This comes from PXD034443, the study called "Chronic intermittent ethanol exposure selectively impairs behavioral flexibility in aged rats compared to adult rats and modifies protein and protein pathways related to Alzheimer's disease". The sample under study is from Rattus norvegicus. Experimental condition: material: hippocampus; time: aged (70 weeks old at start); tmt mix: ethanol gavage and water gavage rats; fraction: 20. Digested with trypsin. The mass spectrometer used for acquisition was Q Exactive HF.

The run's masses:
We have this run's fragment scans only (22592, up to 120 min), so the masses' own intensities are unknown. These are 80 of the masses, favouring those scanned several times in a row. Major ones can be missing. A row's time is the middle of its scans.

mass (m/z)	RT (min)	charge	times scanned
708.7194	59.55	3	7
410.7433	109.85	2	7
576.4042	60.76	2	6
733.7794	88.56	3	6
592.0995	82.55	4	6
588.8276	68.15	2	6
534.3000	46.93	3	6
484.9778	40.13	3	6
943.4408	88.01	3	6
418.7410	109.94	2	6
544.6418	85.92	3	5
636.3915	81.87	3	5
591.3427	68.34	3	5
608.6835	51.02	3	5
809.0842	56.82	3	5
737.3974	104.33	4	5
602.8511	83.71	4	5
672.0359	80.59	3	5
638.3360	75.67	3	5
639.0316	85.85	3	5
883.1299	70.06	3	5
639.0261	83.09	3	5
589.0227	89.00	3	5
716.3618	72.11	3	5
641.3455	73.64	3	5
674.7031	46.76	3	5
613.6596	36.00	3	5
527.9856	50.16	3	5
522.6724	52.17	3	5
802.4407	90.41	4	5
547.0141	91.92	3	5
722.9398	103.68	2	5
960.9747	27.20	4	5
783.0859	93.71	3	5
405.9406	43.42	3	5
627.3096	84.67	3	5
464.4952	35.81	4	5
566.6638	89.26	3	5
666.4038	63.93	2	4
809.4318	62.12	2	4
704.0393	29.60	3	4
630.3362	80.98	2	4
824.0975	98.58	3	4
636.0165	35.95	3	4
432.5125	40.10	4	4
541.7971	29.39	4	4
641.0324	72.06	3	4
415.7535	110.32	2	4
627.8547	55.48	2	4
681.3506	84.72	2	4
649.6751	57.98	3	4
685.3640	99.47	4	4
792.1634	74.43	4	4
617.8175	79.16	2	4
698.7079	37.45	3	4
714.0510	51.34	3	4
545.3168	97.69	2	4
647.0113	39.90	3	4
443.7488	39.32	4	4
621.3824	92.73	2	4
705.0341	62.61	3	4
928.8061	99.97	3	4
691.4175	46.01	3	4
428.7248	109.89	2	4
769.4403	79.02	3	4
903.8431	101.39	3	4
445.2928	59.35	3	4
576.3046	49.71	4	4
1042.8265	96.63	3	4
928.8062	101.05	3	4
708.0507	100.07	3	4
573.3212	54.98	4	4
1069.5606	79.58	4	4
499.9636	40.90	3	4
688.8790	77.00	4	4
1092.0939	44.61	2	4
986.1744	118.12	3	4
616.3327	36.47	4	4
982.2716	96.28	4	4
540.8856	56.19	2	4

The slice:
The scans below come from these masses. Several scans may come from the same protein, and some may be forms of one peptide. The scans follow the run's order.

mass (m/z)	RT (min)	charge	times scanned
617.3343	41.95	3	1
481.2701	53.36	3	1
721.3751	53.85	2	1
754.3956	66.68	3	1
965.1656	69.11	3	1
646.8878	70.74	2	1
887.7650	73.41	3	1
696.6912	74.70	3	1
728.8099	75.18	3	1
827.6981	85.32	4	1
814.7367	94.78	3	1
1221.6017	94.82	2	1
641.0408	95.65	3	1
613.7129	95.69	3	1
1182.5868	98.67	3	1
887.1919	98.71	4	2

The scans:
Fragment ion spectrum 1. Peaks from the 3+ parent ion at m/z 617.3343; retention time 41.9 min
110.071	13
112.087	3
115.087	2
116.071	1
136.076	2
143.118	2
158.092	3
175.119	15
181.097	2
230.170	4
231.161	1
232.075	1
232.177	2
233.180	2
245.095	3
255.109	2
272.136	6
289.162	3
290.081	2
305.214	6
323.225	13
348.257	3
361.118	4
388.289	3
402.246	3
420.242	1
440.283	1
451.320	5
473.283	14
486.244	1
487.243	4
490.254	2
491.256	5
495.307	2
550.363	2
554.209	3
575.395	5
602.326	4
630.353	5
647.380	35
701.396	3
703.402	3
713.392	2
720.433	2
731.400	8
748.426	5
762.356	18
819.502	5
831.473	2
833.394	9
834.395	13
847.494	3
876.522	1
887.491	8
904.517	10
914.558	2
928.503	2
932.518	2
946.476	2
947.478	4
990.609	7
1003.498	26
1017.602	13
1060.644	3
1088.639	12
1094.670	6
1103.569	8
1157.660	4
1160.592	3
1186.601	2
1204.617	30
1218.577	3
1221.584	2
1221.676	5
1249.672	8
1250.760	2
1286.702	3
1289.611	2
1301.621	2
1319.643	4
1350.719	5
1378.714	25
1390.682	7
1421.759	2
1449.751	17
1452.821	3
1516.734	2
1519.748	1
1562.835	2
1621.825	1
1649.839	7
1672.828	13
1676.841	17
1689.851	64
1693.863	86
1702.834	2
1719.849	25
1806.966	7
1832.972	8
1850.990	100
Sequence: (tmtpro)-RADTVGLAC(cam)EAINR
Confidence in the match: 99%
Other candidates: none found
Labelled peaks: R-NH3 immonium at 112.087 | y1-NH3 at 158.092 | y1 at 175.119 | b1++ at 231.161 | y2-NH3 at 272.136 | y2 at 289.162 | tag ion at 305.214 | int(AC(cam)E) at 361.118 | y3 at 402.246 | y4 at 473.283 | y5 at 602.326 | b3-NH3 at 630.353 | b3 at 647.380 | a4 at 720.433 | b4-NH3 at 731.400 | b4 at 748.426 | y6 at 762.356 | a5 at 819.502 | y7 at 833.394 | b5 at 847.494 | a6 at 876.522 | b6-NH3 at 887.491 | b6 at 904.517 | y8 at 946.476 | y9 at 1003.498 | b7 at 1017.602 | a8 at 1060.644 | b8 at 1088.639 | y12-NH3 at 1301.621

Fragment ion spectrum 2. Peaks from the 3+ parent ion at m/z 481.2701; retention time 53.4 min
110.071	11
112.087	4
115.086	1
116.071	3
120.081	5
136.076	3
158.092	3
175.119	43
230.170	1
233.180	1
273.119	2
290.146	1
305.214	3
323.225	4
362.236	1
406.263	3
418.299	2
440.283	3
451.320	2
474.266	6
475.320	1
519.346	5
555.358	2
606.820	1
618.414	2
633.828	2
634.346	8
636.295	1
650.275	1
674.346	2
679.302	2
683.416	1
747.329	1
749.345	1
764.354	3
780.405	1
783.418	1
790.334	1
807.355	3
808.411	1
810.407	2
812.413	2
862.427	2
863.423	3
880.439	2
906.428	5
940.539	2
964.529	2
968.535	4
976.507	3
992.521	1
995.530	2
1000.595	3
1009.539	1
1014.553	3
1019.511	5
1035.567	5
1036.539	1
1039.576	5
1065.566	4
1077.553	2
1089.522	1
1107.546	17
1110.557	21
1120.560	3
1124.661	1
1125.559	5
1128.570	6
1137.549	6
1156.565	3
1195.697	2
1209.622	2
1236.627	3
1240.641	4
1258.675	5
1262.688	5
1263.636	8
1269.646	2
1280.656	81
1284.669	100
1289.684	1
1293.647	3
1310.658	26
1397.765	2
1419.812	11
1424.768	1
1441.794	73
Sequence: (tmtpro)-TLVQAEALDR and a sodium ion in place of a proton (+21.982 Da), position not fixed by the fragments
Confidence in the match: 90%
Other candidates: none found
Labelled peaks: R-NH3 immonium at 112.087 | y1-NH3 at 158.092 | y1 at 175.119 | y2-NH3 at 273.119 | y2 at 290.146 | tag ion at 305.214 | b1 at 406.263 | y4 at 474.266 | b2 at 519.346 | b3 at 618.414 | y6-NH3 at 679.302 | y7-NH3 at 807.355 | y8-NH3 at 906.428 | a6 at 940.539 | b6 at 968.535 | y9-NH3 at 1019.511 | y9 at 1036.539 | b7 at 1039.576 | parent at 1441.794

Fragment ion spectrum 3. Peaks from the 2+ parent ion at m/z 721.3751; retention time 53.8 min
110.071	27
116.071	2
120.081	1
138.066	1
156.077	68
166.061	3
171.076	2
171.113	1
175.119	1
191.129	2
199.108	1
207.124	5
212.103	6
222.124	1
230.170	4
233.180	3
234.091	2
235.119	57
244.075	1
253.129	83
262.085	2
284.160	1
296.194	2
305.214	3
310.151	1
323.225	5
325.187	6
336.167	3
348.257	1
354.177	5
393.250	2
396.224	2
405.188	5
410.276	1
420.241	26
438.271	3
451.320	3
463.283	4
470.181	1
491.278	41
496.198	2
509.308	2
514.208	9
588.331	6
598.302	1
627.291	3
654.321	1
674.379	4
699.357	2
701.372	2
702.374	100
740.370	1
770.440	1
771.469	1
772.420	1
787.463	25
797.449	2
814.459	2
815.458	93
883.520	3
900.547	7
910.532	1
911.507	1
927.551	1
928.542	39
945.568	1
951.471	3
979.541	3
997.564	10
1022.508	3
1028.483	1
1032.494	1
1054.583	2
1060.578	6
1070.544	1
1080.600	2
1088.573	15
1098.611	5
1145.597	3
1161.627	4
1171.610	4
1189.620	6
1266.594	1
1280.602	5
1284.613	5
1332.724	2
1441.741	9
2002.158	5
Sequence: (tmtpro)-DAPNLIC(cam)TPH
Confidence in the match: 99%
Other candidates: none found
Labelled peaks: H immonium at 110.071 | y1-H2O at 138.066 | y1 at 156.077 | int(TP-CO) at 171.113 | int(TP) at 199.108 | int(PN) at 212.103 | int(C(cam)T-CO) at 234.091 | y2-H2O at 235.119 | int(C(cam)T-H2O) at 244.075 | y2 at 253.129 | int(C(cam)T) at 262.085 | tag ion at 305.214 | int(PNL) at 325.187 | y3-H2O at 336.167 | y3 at 354.177 | int(APNL) at 396.224 | b1 at 420.241 | int(PNLI) at 438.271 | a2 at 463.283 | b2 at 491.278 | y4-H2O at 496.198 | y4 at 514.208 | b3 at 588.331 | int(PNLIC(cam)) at 598.302 | y5 at 627.291 | a4 at 674.379 | b4 at 702.374 | y6 at 740.370 | a5 at 787.463 | b5-H2O at 797.449 | b5 at 815.458 | a6 at 900.547 | b6-H2O at 910.532 | b6-NH3 at 911.507 | b6 at 928.542 | y8 at 951.471 | y9 at 1022.508 | a7 at 1060.578 | b7 at 1088.573 | a8 at 1161.627 | b8-H2O at 1171.610 | b8 at 1189.620 | parent at 1441.741

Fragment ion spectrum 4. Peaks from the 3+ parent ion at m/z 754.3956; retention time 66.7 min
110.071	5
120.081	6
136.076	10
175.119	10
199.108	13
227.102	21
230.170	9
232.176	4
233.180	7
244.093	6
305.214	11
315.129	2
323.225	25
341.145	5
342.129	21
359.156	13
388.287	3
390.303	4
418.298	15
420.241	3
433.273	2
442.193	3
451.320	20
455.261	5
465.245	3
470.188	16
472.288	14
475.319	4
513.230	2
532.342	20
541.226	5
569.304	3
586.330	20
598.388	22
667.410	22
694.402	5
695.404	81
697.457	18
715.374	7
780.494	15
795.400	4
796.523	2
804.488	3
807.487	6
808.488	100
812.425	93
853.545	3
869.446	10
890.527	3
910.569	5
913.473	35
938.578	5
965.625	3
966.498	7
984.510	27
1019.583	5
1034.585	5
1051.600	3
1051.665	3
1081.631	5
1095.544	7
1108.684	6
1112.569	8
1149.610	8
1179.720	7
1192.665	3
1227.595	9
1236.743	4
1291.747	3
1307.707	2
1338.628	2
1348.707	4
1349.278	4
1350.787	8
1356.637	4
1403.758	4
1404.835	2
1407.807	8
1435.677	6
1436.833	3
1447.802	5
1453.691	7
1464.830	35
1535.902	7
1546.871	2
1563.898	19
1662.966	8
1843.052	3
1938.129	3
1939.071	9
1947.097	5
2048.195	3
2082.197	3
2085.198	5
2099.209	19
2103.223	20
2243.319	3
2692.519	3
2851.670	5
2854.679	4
Sequence: (tmtpro)-LGGYLPEDQATPENPTVR
Confidence in the match: 99%
Other candidates: none found
Labelled peaks: Y immonium at 136.076 | y1 at 175.119 | int(TP) at 199.108 | int(PE) at 227.102 | int(DQ) at 244.093 | tag ion at 305.214 | int(DQA) at 315.129 | int(PEN) at 341.145 | int(PED) at 342.129 | a1 at 390.303 | b1 at 418.298 | int(TPEN) at 442.193 | y4-NH3 at 455.261 | int(PEDQ) at 470.188 | y4 at 472.288 | b2 at 475.319 | b3 at 532.342 | int(PEDQA) at 541.226 | y5-NH3 at 569.304 | y5 at 586.330 | a4 at 667.410 | b4 at 695.404 | y6 at 715.374 | a5 at 780.494 | y7-NH3 at 795.400 | b5 at 808.488 | y7 at 812.425 | y8 at 913.473 | y9-H2O at 966.498 | y9 at 984.510 | b7 at 1034.585 | y10-NH3 at 1095.544 | y10 at 1112.569 | b8 at 1149.610 | y11 at 1227.595 | y12-H2O at 1338.628 | b10 at 1348.707 | y12 at 1356.637 | y13-H2O at 1435.677 | y13 at 1453.691

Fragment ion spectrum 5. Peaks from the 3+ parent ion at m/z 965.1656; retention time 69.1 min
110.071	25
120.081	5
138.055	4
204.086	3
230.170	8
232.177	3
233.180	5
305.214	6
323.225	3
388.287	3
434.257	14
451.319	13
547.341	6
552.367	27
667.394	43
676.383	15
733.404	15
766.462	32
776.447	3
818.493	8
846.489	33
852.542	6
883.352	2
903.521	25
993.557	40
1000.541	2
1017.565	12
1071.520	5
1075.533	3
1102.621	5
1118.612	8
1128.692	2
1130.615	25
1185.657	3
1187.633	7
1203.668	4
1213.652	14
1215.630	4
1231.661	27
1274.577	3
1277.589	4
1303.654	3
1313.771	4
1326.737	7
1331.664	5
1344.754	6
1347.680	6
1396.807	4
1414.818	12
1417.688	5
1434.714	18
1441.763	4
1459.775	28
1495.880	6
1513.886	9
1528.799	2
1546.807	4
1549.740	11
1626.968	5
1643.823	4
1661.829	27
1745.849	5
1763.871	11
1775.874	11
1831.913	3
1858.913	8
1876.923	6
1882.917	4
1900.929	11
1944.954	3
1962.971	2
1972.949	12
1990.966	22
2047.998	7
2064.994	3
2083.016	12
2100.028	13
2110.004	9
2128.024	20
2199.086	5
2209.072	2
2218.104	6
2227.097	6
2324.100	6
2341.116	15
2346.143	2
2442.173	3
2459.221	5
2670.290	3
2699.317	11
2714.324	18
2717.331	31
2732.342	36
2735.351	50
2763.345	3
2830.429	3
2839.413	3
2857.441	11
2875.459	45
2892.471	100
Sequence: (tmtpro)-ELEGLFHTIDSDNTNHVDTK(tmtpro)
Confidence in the match: 99%
Other candidates: none found
Labelled peaks: H immonium at 110.071 | F immonium at 120.081 | tag ion at 305.214 | b1 at 434.257 | y1 at 451.319 | b2 at 547.341 | y2 at 552.367 | y3 at 667.394 | b3 at 676.383 | b4 at 733.404 | y4 at 766.462 | a5 at 818.493 | b5 at 846.489 | y5 at 903.521 | b6 at 993.557 | y6-NH3 at 1000.541 | y6 at 1017.565 | a7 at 1102.621 | y7 at 1118.612 | b7 at 1130.615 | a8 at 1203.668 | b8-H2O at 1213.652 | y8-NH3 at 1215.630 | b8 at 1231.661 | b9-H2O at 1326.737 | b9 at 1344.754 | y9 at 1347.680 | y10-NH3 at 1417.688 | y10 at 1434.714 | b10-H2O at 1441.763 | b10 at 1459.775 | b11-H2O at 1528.799 | b11 at 1546.807 | y11 at 1549.740 | b12-H2O at 1643.823 | b12 at 1661.829 | y13-H2O at 1745.849 | y13 at 1763.871 | b13 at 1775.874 | b14-H2O at 1858.913 | b14 at 1876.923 | y14-H2O at 1882.917 | y14 at 1900.929 | a15 at 1962.971 | b15-H2O at 1972.949 | b15 at 1990.966 | y15 at 2047.998 | a16 at 2100.028 | b16-H2O at 2110.004 | b16 at 2128.024 | a17 at 2199.086 | b17-H2O at 2209.072 | y17 at 2218.104 | b17 at 2227.097 | b18-H2O at 2324.100

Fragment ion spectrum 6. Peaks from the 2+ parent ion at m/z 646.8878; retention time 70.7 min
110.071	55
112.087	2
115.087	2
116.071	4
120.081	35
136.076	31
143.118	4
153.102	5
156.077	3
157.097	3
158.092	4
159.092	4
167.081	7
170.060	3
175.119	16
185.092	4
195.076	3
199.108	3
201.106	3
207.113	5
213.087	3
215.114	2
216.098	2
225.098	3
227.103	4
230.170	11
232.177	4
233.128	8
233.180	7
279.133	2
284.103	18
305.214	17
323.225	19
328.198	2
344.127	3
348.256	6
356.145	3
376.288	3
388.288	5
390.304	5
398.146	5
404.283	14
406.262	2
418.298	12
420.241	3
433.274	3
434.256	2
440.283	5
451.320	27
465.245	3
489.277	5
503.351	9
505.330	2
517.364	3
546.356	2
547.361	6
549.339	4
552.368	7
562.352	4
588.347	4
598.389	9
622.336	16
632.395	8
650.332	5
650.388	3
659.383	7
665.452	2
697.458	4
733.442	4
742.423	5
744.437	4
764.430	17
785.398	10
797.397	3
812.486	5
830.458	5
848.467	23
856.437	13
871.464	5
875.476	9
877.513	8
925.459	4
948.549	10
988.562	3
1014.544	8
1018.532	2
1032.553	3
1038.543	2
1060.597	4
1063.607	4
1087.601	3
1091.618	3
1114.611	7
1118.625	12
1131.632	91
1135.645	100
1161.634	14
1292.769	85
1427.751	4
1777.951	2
Sequence: (tmtpro)-LMTNLALGR
Confidence in the match: 90%
Other candidates: none found
Labelled peaks: R-NH3 immonium at 112.087 | y1-NH3 at 158.092 | y1 at 175.119 | y2-NH3 at 215.114 | tag ion at 305.214 | y3-NH3 at 328.198 | a1 at 390.304 | b1 at 418.298 | b2 at 549.339 | b3 at 650.388 | y7 at 744.437 | b4 at 764.430 | y8 at 875.476 | b5 at 877.513 | b6 at 948.549 | parent at 1292.769

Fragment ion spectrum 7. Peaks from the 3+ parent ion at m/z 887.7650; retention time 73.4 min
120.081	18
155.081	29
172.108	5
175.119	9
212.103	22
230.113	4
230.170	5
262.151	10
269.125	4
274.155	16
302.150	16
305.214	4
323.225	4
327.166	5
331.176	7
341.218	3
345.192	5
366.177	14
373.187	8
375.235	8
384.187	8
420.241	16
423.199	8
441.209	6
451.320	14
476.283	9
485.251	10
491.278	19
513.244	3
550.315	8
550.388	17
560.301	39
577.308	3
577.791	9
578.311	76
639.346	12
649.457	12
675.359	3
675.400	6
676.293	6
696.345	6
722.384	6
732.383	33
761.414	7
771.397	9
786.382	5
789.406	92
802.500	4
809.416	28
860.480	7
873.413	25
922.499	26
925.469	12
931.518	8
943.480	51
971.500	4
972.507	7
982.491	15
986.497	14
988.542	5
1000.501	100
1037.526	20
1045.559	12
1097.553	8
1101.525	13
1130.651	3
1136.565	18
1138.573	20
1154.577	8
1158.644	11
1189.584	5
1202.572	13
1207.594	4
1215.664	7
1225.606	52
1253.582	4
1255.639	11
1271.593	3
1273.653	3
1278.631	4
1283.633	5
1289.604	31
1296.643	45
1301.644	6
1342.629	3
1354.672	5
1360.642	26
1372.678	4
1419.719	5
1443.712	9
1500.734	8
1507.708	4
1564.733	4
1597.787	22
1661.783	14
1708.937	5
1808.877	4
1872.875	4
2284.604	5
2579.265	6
Sequence: (tmtpro)-DASPGGPGGPGFASTDISM(ox)YTLSR
Confidence in the match: 99%
Other candidates: none found
Labelled peaks: F immonium at 120.081 | int(PG) at 155.081 | y1 at 175.119 | int(PGG) at 212.103 | y2 at 262.151 | int(GGPG) at 269.125 | int(PGF) at 302.150 | tag ion at 305.214 | int(PGGPG) at 366.177 | int(PGFA) at 373.187 | y3 at 375.235 | b1 at 420.241 | int(PGGPGG) at 423.199 | y4 at 476.283 | b2 at 491.278 | int(PGGPGF) at 513.244 | a3 at 550.315 | b3-H2O at 560.301 | b3 at 578.311 | y5 at 639.346 | b4 at 675.359 | y6-CH4SO at 722.384 | b5 at 732.383 | a6 at 761.414 | b6-H2O at 771.397 | y6 at 786.382 | b6 at 789.406 | y7-CH4SO at 809.416 | y7 at 873.413 | y8-CH4SO at 922.499 | b8-H2O at 925.469 | b8 at 943.480 | a9 at 972.507 | b9-H2O at 982.491 | y8 at 986.497 | b9 at 1000.501 | y9-CH4SO at 1037.526 | b10 at 1097.553 | y9 at 1101.525 | b11-H2O at 1136.565 | y10-CH4SO at 1138.573 | b11 at 1154.577 | y10 at 1202.572 | y11-CH4SO at 1225.606 | y11-H2O at 1271.593 | a12 at 1273.653 | b12-H2O at 1283.633 | y11 at 1289.604 | y12-CH4SO at 1296.643 | b12 at 1301.644 | y12-H2O at 1342.629 | b13-H2O at 1354.672 | y12 at 1360.642 | b13 at 1372.678 | y13-CH4SO at 1443.712 | y14-CH4SO at 1500.734 | y13 at 1507.708 | y14 at 1564.733 | y15-CH4SO at 1597.787 | y15 at 1661.783 | y18-CH4SO at 1808.877 | y18 at 1872.875
Apparently also in the isolation window: (tmtpro)-QELGQAGGLGPDATDGQLVVK(tmtpro) [z=3] - y1 at 451.320 | y2 at 550.388 | y3 at 649.457 | b3 at 675.400 | b5 at 860.480 | b6 at 931.518 | b7 at 988.542 | b8 at 1045.559 | b9 at 1158.644 | b10 at 1215.664

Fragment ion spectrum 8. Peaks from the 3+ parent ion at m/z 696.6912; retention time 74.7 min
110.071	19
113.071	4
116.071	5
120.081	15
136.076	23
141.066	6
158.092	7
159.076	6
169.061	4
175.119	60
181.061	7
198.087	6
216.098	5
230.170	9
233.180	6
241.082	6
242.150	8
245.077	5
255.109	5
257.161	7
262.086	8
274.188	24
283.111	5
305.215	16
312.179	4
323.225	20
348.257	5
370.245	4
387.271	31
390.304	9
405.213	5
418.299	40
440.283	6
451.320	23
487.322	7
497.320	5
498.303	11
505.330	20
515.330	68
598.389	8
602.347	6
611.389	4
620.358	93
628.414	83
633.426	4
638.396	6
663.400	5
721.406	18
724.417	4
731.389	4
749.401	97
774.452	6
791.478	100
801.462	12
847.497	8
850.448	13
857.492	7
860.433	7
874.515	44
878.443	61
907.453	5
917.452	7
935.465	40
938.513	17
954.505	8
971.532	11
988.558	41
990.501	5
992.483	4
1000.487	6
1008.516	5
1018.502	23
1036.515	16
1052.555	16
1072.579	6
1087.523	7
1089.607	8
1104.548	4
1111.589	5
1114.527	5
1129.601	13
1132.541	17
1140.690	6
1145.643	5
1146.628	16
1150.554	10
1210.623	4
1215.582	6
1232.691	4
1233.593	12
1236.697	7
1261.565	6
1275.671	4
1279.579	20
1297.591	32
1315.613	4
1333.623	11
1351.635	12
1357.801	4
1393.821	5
Sequence: (tmtpro)-LSDEEGTNM(ox)YLQLVR
Confidence in the match: 99%
Other candidates: none found
Labelled peaks: Y immonium at 136.076 | int(GT-H2O) at 141.066 | y1-NH3 at 158.092 | int(GT) at 159.076 | y1 at 175.119 | int(TN-H2O) at 198.087 | int(TN) at 216.098 | int(LQ) at 242.150 | int(DE) at 245.077 | y2-NH3 at 257.161 | int(NM(ox)) at 262.086 | y2 at 274.188 | tag ion at 305.215 | y3-NH3 at 370.245 | y3 at 387.271 | a1 at 390.304 | int(YLQ) at 405.213 | b1 at 418.299 | b2-H2O at 487.322 | y4-H2O at 497.320 | y4-NH3 at 498.303 | b2 at 505.330 | y4 at 515.330 | b3-H2O at 602.347 | y5-NH3 at 611.389 | b3 at 620.358 | y5 at 628.414 | a4 at 721.406 | b4-H2O at 731.389 | b4 at 749.401 | y6-NH3 at 774.452 | y6 at 791.478 | a5 at 850.448 | b5-H2O at 860.433 | y7-CH4SO at 874.515 | b5 at 878.443 | b6-H2O at 917.452 | b6 at 935.465 | y7 at 938.513 | y8-CH4SO at 988.558 | a7 at 1008.516 | b7-H2O at 1018.502 | b7 at 1036.515 | y8 at 1052.555 | y9-CH4SO at 1089.607 | b8-H2O at 1132.541 | y10-CH4SO at 1146.628 | b8 at 1150.554 | y10 at 1210.623 | b9-CH4SO at 1233.593 | y11-CH4SO at 1275.671 | b9-H2O at 1279.579 | b9 at 1297.591

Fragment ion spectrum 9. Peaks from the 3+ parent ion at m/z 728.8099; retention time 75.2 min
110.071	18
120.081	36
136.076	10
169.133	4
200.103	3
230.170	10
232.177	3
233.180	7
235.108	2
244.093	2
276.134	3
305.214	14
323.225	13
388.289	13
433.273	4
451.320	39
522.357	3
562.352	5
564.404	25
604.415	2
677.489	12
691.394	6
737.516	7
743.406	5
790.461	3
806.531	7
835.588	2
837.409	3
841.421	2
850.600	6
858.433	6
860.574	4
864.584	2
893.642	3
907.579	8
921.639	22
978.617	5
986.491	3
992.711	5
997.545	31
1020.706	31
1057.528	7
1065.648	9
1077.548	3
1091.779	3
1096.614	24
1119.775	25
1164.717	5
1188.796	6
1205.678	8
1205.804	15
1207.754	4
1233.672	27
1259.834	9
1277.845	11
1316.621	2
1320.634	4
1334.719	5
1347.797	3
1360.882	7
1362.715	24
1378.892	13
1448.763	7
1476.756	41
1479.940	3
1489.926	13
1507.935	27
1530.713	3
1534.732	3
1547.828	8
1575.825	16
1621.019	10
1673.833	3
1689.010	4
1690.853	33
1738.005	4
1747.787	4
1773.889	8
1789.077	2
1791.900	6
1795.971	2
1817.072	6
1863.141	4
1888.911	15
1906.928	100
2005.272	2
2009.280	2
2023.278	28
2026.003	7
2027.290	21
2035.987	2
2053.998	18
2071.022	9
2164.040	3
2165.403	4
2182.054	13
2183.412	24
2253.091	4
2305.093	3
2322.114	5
Sequence: (tmtpro)-K(tmtpro)LAVVSATEILK(tmtpro)
Confidence in the match: 99%
Other candidates: none found
Labelled peaks: tag ion at 305.214 | y1 at 451.320 | y2 at 564.404 | y3 at 677.489 | b1 at 737.516 | y4 at 806.531 | b2 at 850.600 | a3 at 893.642 | y5 at 907.579 | b3 at 921.639 | y6 at 978.617 | a4 at 992.711 | b4 at 1020.706 | y7 at 1065.648 | a5 at 1091.779 | b5 at 1119.775 | y8 at 1164.717 | b6-H2O at 1188.796 | b7-H2O at 1259.834 | b7 at 1277.845 | b8-H2O at 1360.882 | b8 at 1378.892 | a9 at 1479.940 | b9-H2O at 1489.926 | b9 at 1507.935 | b10 at 1621.019

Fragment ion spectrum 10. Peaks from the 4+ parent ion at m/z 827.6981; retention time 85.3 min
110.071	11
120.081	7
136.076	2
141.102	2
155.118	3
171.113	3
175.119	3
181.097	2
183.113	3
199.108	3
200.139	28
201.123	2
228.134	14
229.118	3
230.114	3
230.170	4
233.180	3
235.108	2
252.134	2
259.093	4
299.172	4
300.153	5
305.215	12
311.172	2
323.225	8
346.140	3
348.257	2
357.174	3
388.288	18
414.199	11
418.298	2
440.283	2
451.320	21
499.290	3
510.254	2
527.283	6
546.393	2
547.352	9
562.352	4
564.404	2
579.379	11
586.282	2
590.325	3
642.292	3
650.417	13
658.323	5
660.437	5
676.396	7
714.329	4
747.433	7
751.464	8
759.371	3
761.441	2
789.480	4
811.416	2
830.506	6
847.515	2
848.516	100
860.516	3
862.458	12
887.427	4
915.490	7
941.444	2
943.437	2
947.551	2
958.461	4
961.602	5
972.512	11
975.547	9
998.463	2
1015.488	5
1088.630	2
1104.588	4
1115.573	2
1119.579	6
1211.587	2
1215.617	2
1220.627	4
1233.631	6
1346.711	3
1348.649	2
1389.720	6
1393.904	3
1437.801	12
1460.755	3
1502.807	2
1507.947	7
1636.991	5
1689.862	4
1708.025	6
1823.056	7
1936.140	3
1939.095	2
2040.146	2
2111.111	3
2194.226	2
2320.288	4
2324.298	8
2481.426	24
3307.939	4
Sequence: NIADLMTQAGVEELDAENK(tmtpro)IPTAQK(tmtpro)
Confidence in the match: 99%
Other candidates: none found
Labelled peaks: int(PT-CO) at 171.113 | int(PT-H2O) at 181.097 | int(PT) at 199.108 | a2 at 200.139 | int(DL-CO) at 201.123 | b2 at 228.134 | int(DL) at 229.118 | int(TQ) at 230.114 | int(EE) at 259.093 | b3 at 299.172 | int(IAD) at 300.153 | tag ion at 305.215 | b4 at 414.199 | y1 at 451.320 | a5 at 499.290 | b5-NH3 at 510.254 | b5 at 527.283 | int(K(tmtpro)I) at 546.393 | int(NK(tmtpro)) at 547.352 | y2-NH3 at 562.352 | y2 at 579.379 | y3 at 650.417 | b6 at 658.323 | int(NK(tmtpro)I) at 660.437 | int(ENK(tmtpro)) at 676.396 | int(AENK(tmtpro)) at 747.433 | y4 at 751.464 | b7 at 759.371 | int(ENK(tmtpro)I) at 789.480 | y5-H2O at 830.506 | y5 at 848.516 | b8 at 887.427 | b9-NH3 at 941.444 | b9 at 958.461 | y6 at 961.602 | b10-NH3 at 998.463 | b10 at 1015.488 | y7 at 1393.904 | y8 at 1507.947 | y9 at 1636.991 | y10 at 1708.025 | y11 at 1823.056 | y12 at 1936.140 | y14 at 2194.226

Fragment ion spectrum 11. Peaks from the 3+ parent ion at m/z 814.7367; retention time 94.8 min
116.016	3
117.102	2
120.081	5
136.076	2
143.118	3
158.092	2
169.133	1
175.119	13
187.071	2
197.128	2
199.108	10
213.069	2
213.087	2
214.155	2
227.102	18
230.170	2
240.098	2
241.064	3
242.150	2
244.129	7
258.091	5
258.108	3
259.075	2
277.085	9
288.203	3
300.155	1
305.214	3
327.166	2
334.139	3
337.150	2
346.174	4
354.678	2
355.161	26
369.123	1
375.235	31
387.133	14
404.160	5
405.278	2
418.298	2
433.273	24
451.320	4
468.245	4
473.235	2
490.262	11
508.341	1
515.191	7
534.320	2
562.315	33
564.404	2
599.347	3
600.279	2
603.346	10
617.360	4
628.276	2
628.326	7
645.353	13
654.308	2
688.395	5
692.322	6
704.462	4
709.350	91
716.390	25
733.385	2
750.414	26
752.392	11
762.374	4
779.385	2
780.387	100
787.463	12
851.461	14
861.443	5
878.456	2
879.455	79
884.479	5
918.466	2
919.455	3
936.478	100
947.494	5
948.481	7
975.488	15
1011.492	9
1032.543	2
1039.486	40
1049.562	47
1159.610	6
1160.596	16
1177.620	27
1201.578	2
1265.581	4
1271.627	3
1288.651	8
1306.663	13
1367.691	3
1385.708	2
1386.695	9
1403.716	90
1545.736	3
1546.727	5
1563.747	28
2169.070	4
Sequence: (tmtpro)-QEM(ox)AVC(cam)PEQLGEFLDSLR
Confidence in the match: 99%
Other candidates: none found
Labelled peaks: F immonium at 120.081 | y1-NH3 at 158.092 | y1 at 175.119 | int(GE) at 187.071 | int(PE-CO) at 199.108 | int(QL-CO) at 214.155 | int(PE) at 227.102 | int(EQ-H2O) at 240.098 | int(QL) at 242.150 | int(C(cam)P) at 258.091 | int(EQ) at 258.108 | int(EM(ox)-H2O) at 259.075 | int(EM(ox)) at 277.085 | y2 at 288.203 | int(LGE) at 300.155 | tag ion at 305.214 | int(GEF) at 334.139 | int(PEQ-H2O) at 337.150 | int(PEQ) at 355.161 | int(C(cam)PE-H2O) at 369.123 | y3 at 375.235 | int(C(cam)PE) at 387.133 | a1 at 405.278 | b1 at 433.273 | int(PEQL) at 468.245 | y4-NH3 at 473.235 | y4 at 490.262 | int(C(cam)PEQ) at 515.191 | a2 at 534.320 | b2 at 562.315 | y5 at 603.346 | b3-CH4SO at 645.353 | int(PEQLGE) at 654.308 | b3-NH3 at 692.322 | b3 at 709.350 | b4-CH4SO at 716.390 | y6-NH3 at 733.385 | y6 at 750.414 | a4 at 752.392 | b4-H2O at 762.374 | b4 at 780.387 | a5 at 851.461 | b5-H2O at 861.443 | b5 at 879.455 | y8-H2O at 918.466 | y8-NH3 at 919.455 | y8 at 936.478 | b6-CH4SO at 975.488 | a6 at 1011.492 | y9-NH3 at 1032.543 | b6 at 1039.486 | y9 at 1049.562 | y10-H2O at 1159.610 | y10-NH3 at 1160.596 | y10 at 1177.620 | b8-CH4SO at 1201.578 | b8 at 1265.581 | y11-H2O at 1288.651 | y11 at 1306.663 | y12-H2O at 1385.708 | y12-NH3 at 1386.695 | y12 at 1403.716 | b11-H2O at 1545.736 | b11-NH3 at 1546.727 | b11 at 1563.747

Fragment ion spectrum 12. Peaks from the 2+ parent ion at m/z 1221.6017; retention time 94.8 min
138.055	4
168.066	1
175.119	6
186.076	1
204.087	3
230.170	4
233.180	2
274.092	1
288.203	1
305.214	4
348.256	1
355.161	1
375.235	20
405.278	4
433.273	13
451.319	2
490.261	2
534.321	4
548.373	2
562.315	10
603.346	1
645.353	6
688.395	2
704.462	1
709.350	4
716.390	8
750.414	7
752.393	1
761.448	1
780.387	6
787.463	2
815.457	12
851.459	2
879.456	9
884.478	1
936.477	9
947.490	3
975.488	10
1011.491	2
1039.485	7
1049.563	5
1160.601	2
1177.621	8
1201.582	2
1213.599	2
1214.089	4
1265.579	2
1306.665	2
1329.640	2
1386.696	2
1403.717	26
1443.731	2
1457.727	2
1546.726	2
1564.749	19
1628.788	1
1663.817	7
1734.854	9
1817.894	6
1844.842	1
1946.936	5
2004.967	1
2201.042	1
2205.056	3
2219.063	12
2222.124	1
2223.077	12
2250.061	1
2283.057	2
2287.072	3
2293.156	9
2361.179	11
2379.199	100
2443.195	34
The same neutral mass as scan 11, at another charge and at about the same time. The peaks in common include that scan's y4, y5, y6, y8, y9, y10, y11 and y12.
Sequence: (tmtpro)-QEM(ox)AVC(cam)PEQLGEFLDSLR
Confidence in the match: 99%
Other candidates: none found
Labelled peaks: y1 at 175.119 | y2 at 288.203 | tag ion at 305.214 | int(PEQ) at 355.161 | y3 at 375.235 | a1 at 405.278 | b1 at 433.273 | y4 at 490.261 | a2 at 534.321 | b2 at 562.315 | y5 at 603.346 | b3-CH4SO at 645.353 | b3 at 709.350 | b4-CH4SO at 716.390 | y6 at 750.414 | a4 at 752.393 | b4 at 780.387 | b5-CH4SO at 815.457 | a5 at 851.459 | b5 at 879.456 | y8 at 936.477 | b6-CH4SO at 975.488 | a6 at 1011.491 | b6 at 1039.485 | y9 at 1049.563 | y10-NH3 at 1160.601 | y10 at 1177.621 | b8-CH4SO at 1201.582 | b8 at 1265.579 | y11 at 1306.665 | b9-CH4SO at 1329.640 | y12-NH3 at 1386.696 | y12 at 1403.717 | b11-NH3 at 1546.726 | b12-CH4SO at 1628.788 | b17-H2O at 2250.061

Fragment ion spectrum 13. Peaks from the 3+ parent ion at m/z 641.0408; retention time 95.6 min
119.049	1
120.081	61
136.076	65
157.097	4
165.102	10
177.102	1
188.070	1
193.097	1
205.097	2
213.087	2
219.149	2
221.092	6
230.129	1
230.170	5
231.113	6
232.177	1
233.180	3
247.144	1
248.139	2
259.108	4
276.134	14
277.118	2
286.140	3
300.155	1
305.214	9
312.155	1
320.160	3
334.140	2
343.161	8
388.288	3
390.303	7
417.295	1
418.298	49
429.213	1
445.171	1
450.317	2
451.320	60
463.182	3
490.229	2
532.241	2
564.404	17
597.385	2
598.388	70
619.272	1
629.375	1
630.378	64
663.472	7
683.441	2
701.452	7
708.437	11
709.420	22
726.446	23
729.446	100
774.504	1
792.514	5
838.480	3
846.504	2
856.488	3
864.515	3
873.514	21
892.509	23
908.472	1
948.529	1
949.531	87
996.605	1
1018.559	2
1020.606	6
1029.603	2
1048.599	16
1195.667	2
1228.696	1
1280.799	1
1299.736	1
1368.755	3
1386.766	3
Sequence: (tmtpro)-LPDVYGVFQFK(tmtpro)
Confidence in the match: 99%
Other candidates: none found
Labelled peaks: F immonium at 120.081 | Y immonium at 136.076 | int(GV) at 157.097 | int(YG-CO) at 193.097 | int(PD) at 213.087 | int(VF-CO) at 219.149 | int(YG) at 221.092 | int(VF) at 247.144 | int(FQ-CO) at 248.139 | int(FQ) at 276.134 | tag ion at 305.214 | int(PDV) at 312.155 | int(VYG) at 320.160 | a1 at 390.303 | b1 at 418.298 | y1 at 451.320 | int(PDVYG) at 532.241 | y2 at 598.388 | b3 at 630.378 | a4 at 701.452 | y3-H2O at 708.437 | y3-NH3 at 709.420 | y3 at 726.446 | b4 at 729.446 | y4-NH3 at 856.488 | a5 at 864.515 | y4 at 873.514 | b5 at 892.509 | b6 at 949.531 | a7 at 1020.606 | y6 at 1029.603 | b7 at 1048.599 | b8 at 1195.667

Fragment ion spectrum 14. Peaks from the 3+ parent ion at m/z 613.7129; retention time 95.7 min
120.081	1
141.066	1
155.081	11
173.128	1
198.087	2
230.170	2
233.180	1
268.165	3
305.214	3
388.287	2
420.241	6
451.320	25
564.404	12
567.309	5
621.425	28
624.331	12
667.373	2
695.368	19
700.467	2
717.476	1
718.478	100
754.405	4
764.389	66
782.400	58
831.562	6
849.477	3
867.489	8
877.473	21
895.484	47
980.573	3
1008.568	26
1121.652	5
Sequence: (tmtpro)-DFGASLLLPGLK(tmtpro)
Confidence in the match: 99%
Other candidates: none found
Labelled peaks: F immonium at 120.081 | int(PG) at 155.081 | int(LPG) at 268.165 | tag ion at 305.214 | b1 at 420.241 | y1 at 451.320 | y2 at 564.404 | b2 at 567.309 | y3 at 621.425 | b3 at 624.331 | a4 at 667.373 | b4 at 695.368 | y4-H2O at 700.467 | y4 at 718.478 | a5 at 754.405 | b5-H2O at 764.389 | b5 at 782.400 | y5 at 831.562 | a6 at 867.489 | b6-H2O at 877.473 | b6 at 895.484 | a7 at 980.573 | b7 at 1008.568 | b8 at 1121.652

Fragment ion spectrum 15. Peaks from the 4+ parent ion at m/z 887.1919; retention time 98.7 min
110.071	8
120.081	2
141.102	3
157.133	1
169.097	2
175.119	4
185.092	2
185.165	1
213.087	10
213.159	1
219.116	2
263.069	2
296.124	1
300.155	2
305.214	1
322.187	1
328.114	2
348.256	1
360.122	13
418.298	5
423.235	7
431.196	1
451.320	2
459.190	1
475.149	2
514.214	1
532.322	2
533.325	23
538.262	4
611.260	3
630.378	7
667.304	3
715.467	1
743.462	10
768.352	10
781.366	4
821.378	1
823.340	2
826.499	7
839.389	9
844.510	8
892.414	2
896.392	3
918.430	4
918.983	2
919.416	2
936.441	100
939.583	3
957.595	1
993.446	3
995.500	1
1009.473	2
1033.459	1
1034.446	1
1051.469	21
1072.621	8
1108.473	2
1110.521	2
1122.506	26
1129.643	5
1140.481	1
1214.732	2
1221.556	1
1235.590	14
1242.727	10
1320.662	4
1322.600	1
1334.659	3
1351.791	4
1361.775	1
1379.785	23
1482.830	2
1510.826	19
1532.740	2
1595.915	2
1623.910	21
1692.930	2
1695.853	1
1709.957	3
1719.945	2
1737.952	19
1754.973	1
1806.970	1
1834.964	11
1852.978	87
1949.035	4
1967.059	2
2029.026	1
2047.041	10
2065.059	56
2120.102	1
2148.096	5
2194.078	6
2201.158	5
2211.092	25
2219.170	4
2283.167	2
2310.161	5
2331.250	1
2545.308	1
Sequence: (tmtpro)-IDPLTLDGLHMLNDPDM(ox)VLADPATEDTFR
Confidence in the match: 99%
Other candidates: none found
Labelled peaks: H immonium at 110.071 | F immonium at 120.081 | int(PA-CO) at 141.102 | int(PA) at 169.097 | y1 at 175.119 | int(DP-CO) at 185.092 | int(VL-CO) at 185.165 | int(DP) at 213.087 | int(VL) at 213.159 | int(DM(ox)) at 263.069 | int(LAD) at 300.155 | tag ion at 305.214 | y2 at 322.187 | int(DPD) at 328.114 | int(PDM(ox)) at 360.122 | b1 at 418.298 | y3 at 423.235 | int(PDM(ox)V) at 459.190 | int(DPDM(ox)) at 475.149 | int(PATED) at 514.214 | b2 at 533.325 | y4 at 538.262 | b3 at 630.378 | y5 at 667.304 | a4 at 715.467 | b4 at 743.462 | y6 at 768.352 | y7-H2O at 821.378 | b5-H2O at 826.499 | y7 at 839.389 | b5 at 844.510 | y16-NH3++ at 896.392 | y8-H2O at 918.430 | y8-NH3 at 919.416 | y8 at 936.441 | b6-H2O at 939.583 | b6 at 957.595 | y9-H2O at 1033.459 | y9-NH3 at 1034.446 | y9 at 1051.469 | b7 at 1072.621 | y10 at 1122.506 | b8 at 1129.643 | a9 at 1214.732 | y11 at 1235.590 | b9 at 1242.727 | y12 at 1334.659 | a10 at 1351.791 | b10-H2O at 1361.775 | b10 at 1379.785 | a11 at 1482.830 | b11 at 1510.826 | a12 at 1595.915 | b12 at 1623.910 | a13 at 1709.957 | b13-H2O at 1719.945 | b13 at 1737.952 | b14-H2O at 1834.964 | b14 at 1852.978 | b16-H2O at 2047.041 | b16 at 2065.059 | b17-CH4SO at 2148.096 | b17-H2O at 2194.078

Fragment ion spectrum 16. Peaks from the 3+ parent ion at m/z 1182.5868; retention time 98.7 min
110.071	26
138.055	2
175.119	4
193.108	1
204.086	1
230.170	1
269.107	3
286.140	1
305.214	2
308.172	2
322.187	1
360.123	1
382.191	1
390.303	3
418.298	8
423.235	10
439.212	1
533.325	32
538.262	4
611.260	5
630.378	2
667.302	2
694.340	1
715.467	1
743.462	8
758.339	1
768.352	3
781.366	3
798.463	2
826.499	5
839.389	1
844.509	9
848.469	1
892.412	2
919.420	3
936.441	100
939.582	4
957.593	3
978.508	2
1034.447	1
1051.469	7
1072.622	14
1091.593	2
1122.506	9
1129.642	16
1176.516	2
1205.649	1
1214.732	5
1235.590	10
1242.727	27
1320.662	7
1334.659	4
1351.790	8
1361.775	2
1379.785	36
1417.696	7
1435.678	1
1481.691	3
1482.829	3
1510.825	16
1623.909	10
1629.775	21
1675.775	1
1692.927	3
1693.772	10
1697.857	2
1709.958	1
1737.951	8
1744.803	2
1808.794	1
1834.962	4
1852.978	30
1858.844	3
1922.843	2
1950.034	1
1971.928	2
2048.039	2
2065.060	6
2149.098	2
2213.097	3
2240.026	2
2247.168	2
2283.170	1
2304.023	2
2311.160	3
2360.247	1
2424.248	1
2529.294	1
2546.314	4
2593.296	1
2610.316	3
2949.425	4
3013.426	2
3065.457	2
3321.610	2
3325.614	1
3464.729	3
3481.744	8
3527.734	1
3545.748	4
The same neutral mass as scan 15, at another charge and at about the same time. Recurring here: that scan's y5, y6, y7, y8, y9, y10, y11 and y12.
Sequence: (tmtpro)-IDPLTLDGLHMLNDPDM(ox)VLADPATEDTFR
Confidence in the match: 99%
Other candidates: none found
Labelled peaks: H immonium at 110.071 | y1 at 175.119 | int(HM) at 269.107 | int(LDG) at 286.140 | tag ion at 305.214 | int(GLH) at 308.172 | y2 at 322.187 | int(PDM(ox)) at 360.123 | int(LHM) at 382.191 | a1 at 390.303 | b1 at 418.298 | y3 at 423.235 | int(GLHM) at 439.212 | b2 at 533.325 | y4 at 538.262 | b3 at 630.378 | y5 at 667.302 | a4 at 715.467 | b4 at 743.462 | y6 at 768.352 | b5-H2O at 826.499 | y7 at 839.389 | b5 at 844.509 | y8-NH3 at 919.420 | y8 at 936.441 | b6-H2O at 939.582 | b6 at 957.593 | y9-NH3 at 1034.447 | y9 at 1051.469 | b7 at 1072.622 | y10 at 1122.506 | b8 at 1129.642 | a9 at 1214.732 | y11 at 1235.590 | b9 at 1242.727 | y12 at 1334.659 | a10 at 1351.790 | b10-H2O at 1361.775 | b10 at 1379.785 | y13-CH4SO at 1417.696 | y13 at 1481.691 | a11 at 1482.829 | b11 at 1510.825 | b12 at 1623.909 | y15-CH4SO at 1629.775 | y15-H2O at 1675.775 | y15 at 1693.772 | a13 at 1709.958 | b13 at 1737.951 | y16-CH4SO at 1744.803 | y16 at 1808.794 | b14-H2O at 1834.962 | b14 at 1852.978 | y17-CH4SO at 1858.844 | y17 at 1922.843 | b15 at 1950.034 | y18-CH4SO at 1971.928 | b16-NH3 at 2048.039 | b16 at 2065.060 | y20-CH4SO at 2240.026 | b18-CH4SO at 2247.168 | a18 at 2283.170 | y20 at 2304.023 | b18 at 2311.160 | b19-CH4SO at 2360.247 | b19 at 2424.248 | b21-CH4SO at 2546.314 | b21-NH3 at 2593.296 | b21 at 2610.316 | y27-CH4SO at 2949.425 | y27 at 3013.426 | parent at 3545.748

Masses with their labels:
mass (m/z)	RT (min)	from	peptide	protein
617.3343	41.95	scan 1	(tmtpro)-RADTVGLAC(cam)EAINR	Dnajc13
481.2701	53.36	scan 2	(tmtpro)-TLVQAEALDR, carrying a sodium ion in place of a proton (+21.982 Da) at an undetermined site	Ak4
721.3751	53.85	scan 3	(tmtpro)-DAPNLIC(cam)TPH	Ctbp1 (or a close relative)
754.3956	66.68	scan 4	(tmtpro)-LGGYLPEDQATPENPTVR	Dnajc13
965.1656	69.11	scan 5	(tmtpro)-ELEGLFHTIDSDNTNHVDTK(tmtpro)	Necab2
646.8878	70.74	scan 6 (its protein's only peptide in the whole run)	(tmtpro)-LMTNLALGR	Cytoplasmic tRNA 2-thiolation protein 2 (A6IZS4) (rests on one peptide)
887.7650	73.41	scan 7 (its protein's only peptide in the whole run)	(tmtpro)-DASPGGPGGPGFASTDISM(ox)YTLSR	Cacng8 (rests on one peptide)
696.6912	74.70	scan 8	(tmtpro)-LSDEEGTNM(ox)YLQLVR	Necab2
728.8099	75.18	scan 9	(tmtpro)-K(tmtpro)LAVVSATEILK(tmtpro)	Dnajc13
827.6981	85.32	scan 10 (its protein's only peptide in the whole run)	NIADLMTQAGVEELDAENK(tmtpro)IPTAQK(tmtpro)	Hsbp1 (rests on one peptide)
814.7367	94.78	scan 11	(tmtpro)-QEM(ox)AVC(cam)PEQLGEFLDSLR	Necab2
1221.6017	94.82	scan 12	(tmtpro)-QEM(ox)AVC(cam)PEQLGEFLDSLR	Necab2
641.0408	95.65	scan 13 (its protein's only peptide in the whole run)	(tmtpro)-LPDVYGVFQFK(tmtpro)	Ddost (rests on one peptide)
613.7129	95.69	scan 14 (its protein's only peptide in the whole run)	(tmtpro)-DFGASLLLPGLK(tmtpro)	Mrps27 (rests on one peptide)
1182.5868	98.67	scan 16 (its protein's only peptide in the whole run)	(tmtpro)-IDPLTLDGLHMLNDPDM(ox)VLADPATEDTFR	Crtc1 (rests on one peptide)
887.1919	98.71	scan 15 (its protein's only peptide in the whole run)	(tmtpro)-IDPLTLDGLHMLNDPDM(ox)VLADPATEDTFR	Crtc1 (rests on one peptide)

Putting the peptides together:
- Scans 1, 4 and 9: 3 peptides of DnaJ heat shock protein family (Hsp40) member C13 (Dnajc13, A0A8I6AFJ7). These scans cover residues 1597-1614, 1628-1639 and 2110-2123 of its 2251 residues.
- Scans 5, 8, 11 and 12: 3 peptides of N-terminal EF-hand calcium-binding protein 2 (Necab2, F1LQY6). These scans cover residues 101-120 and 278-310 of its 389 residues.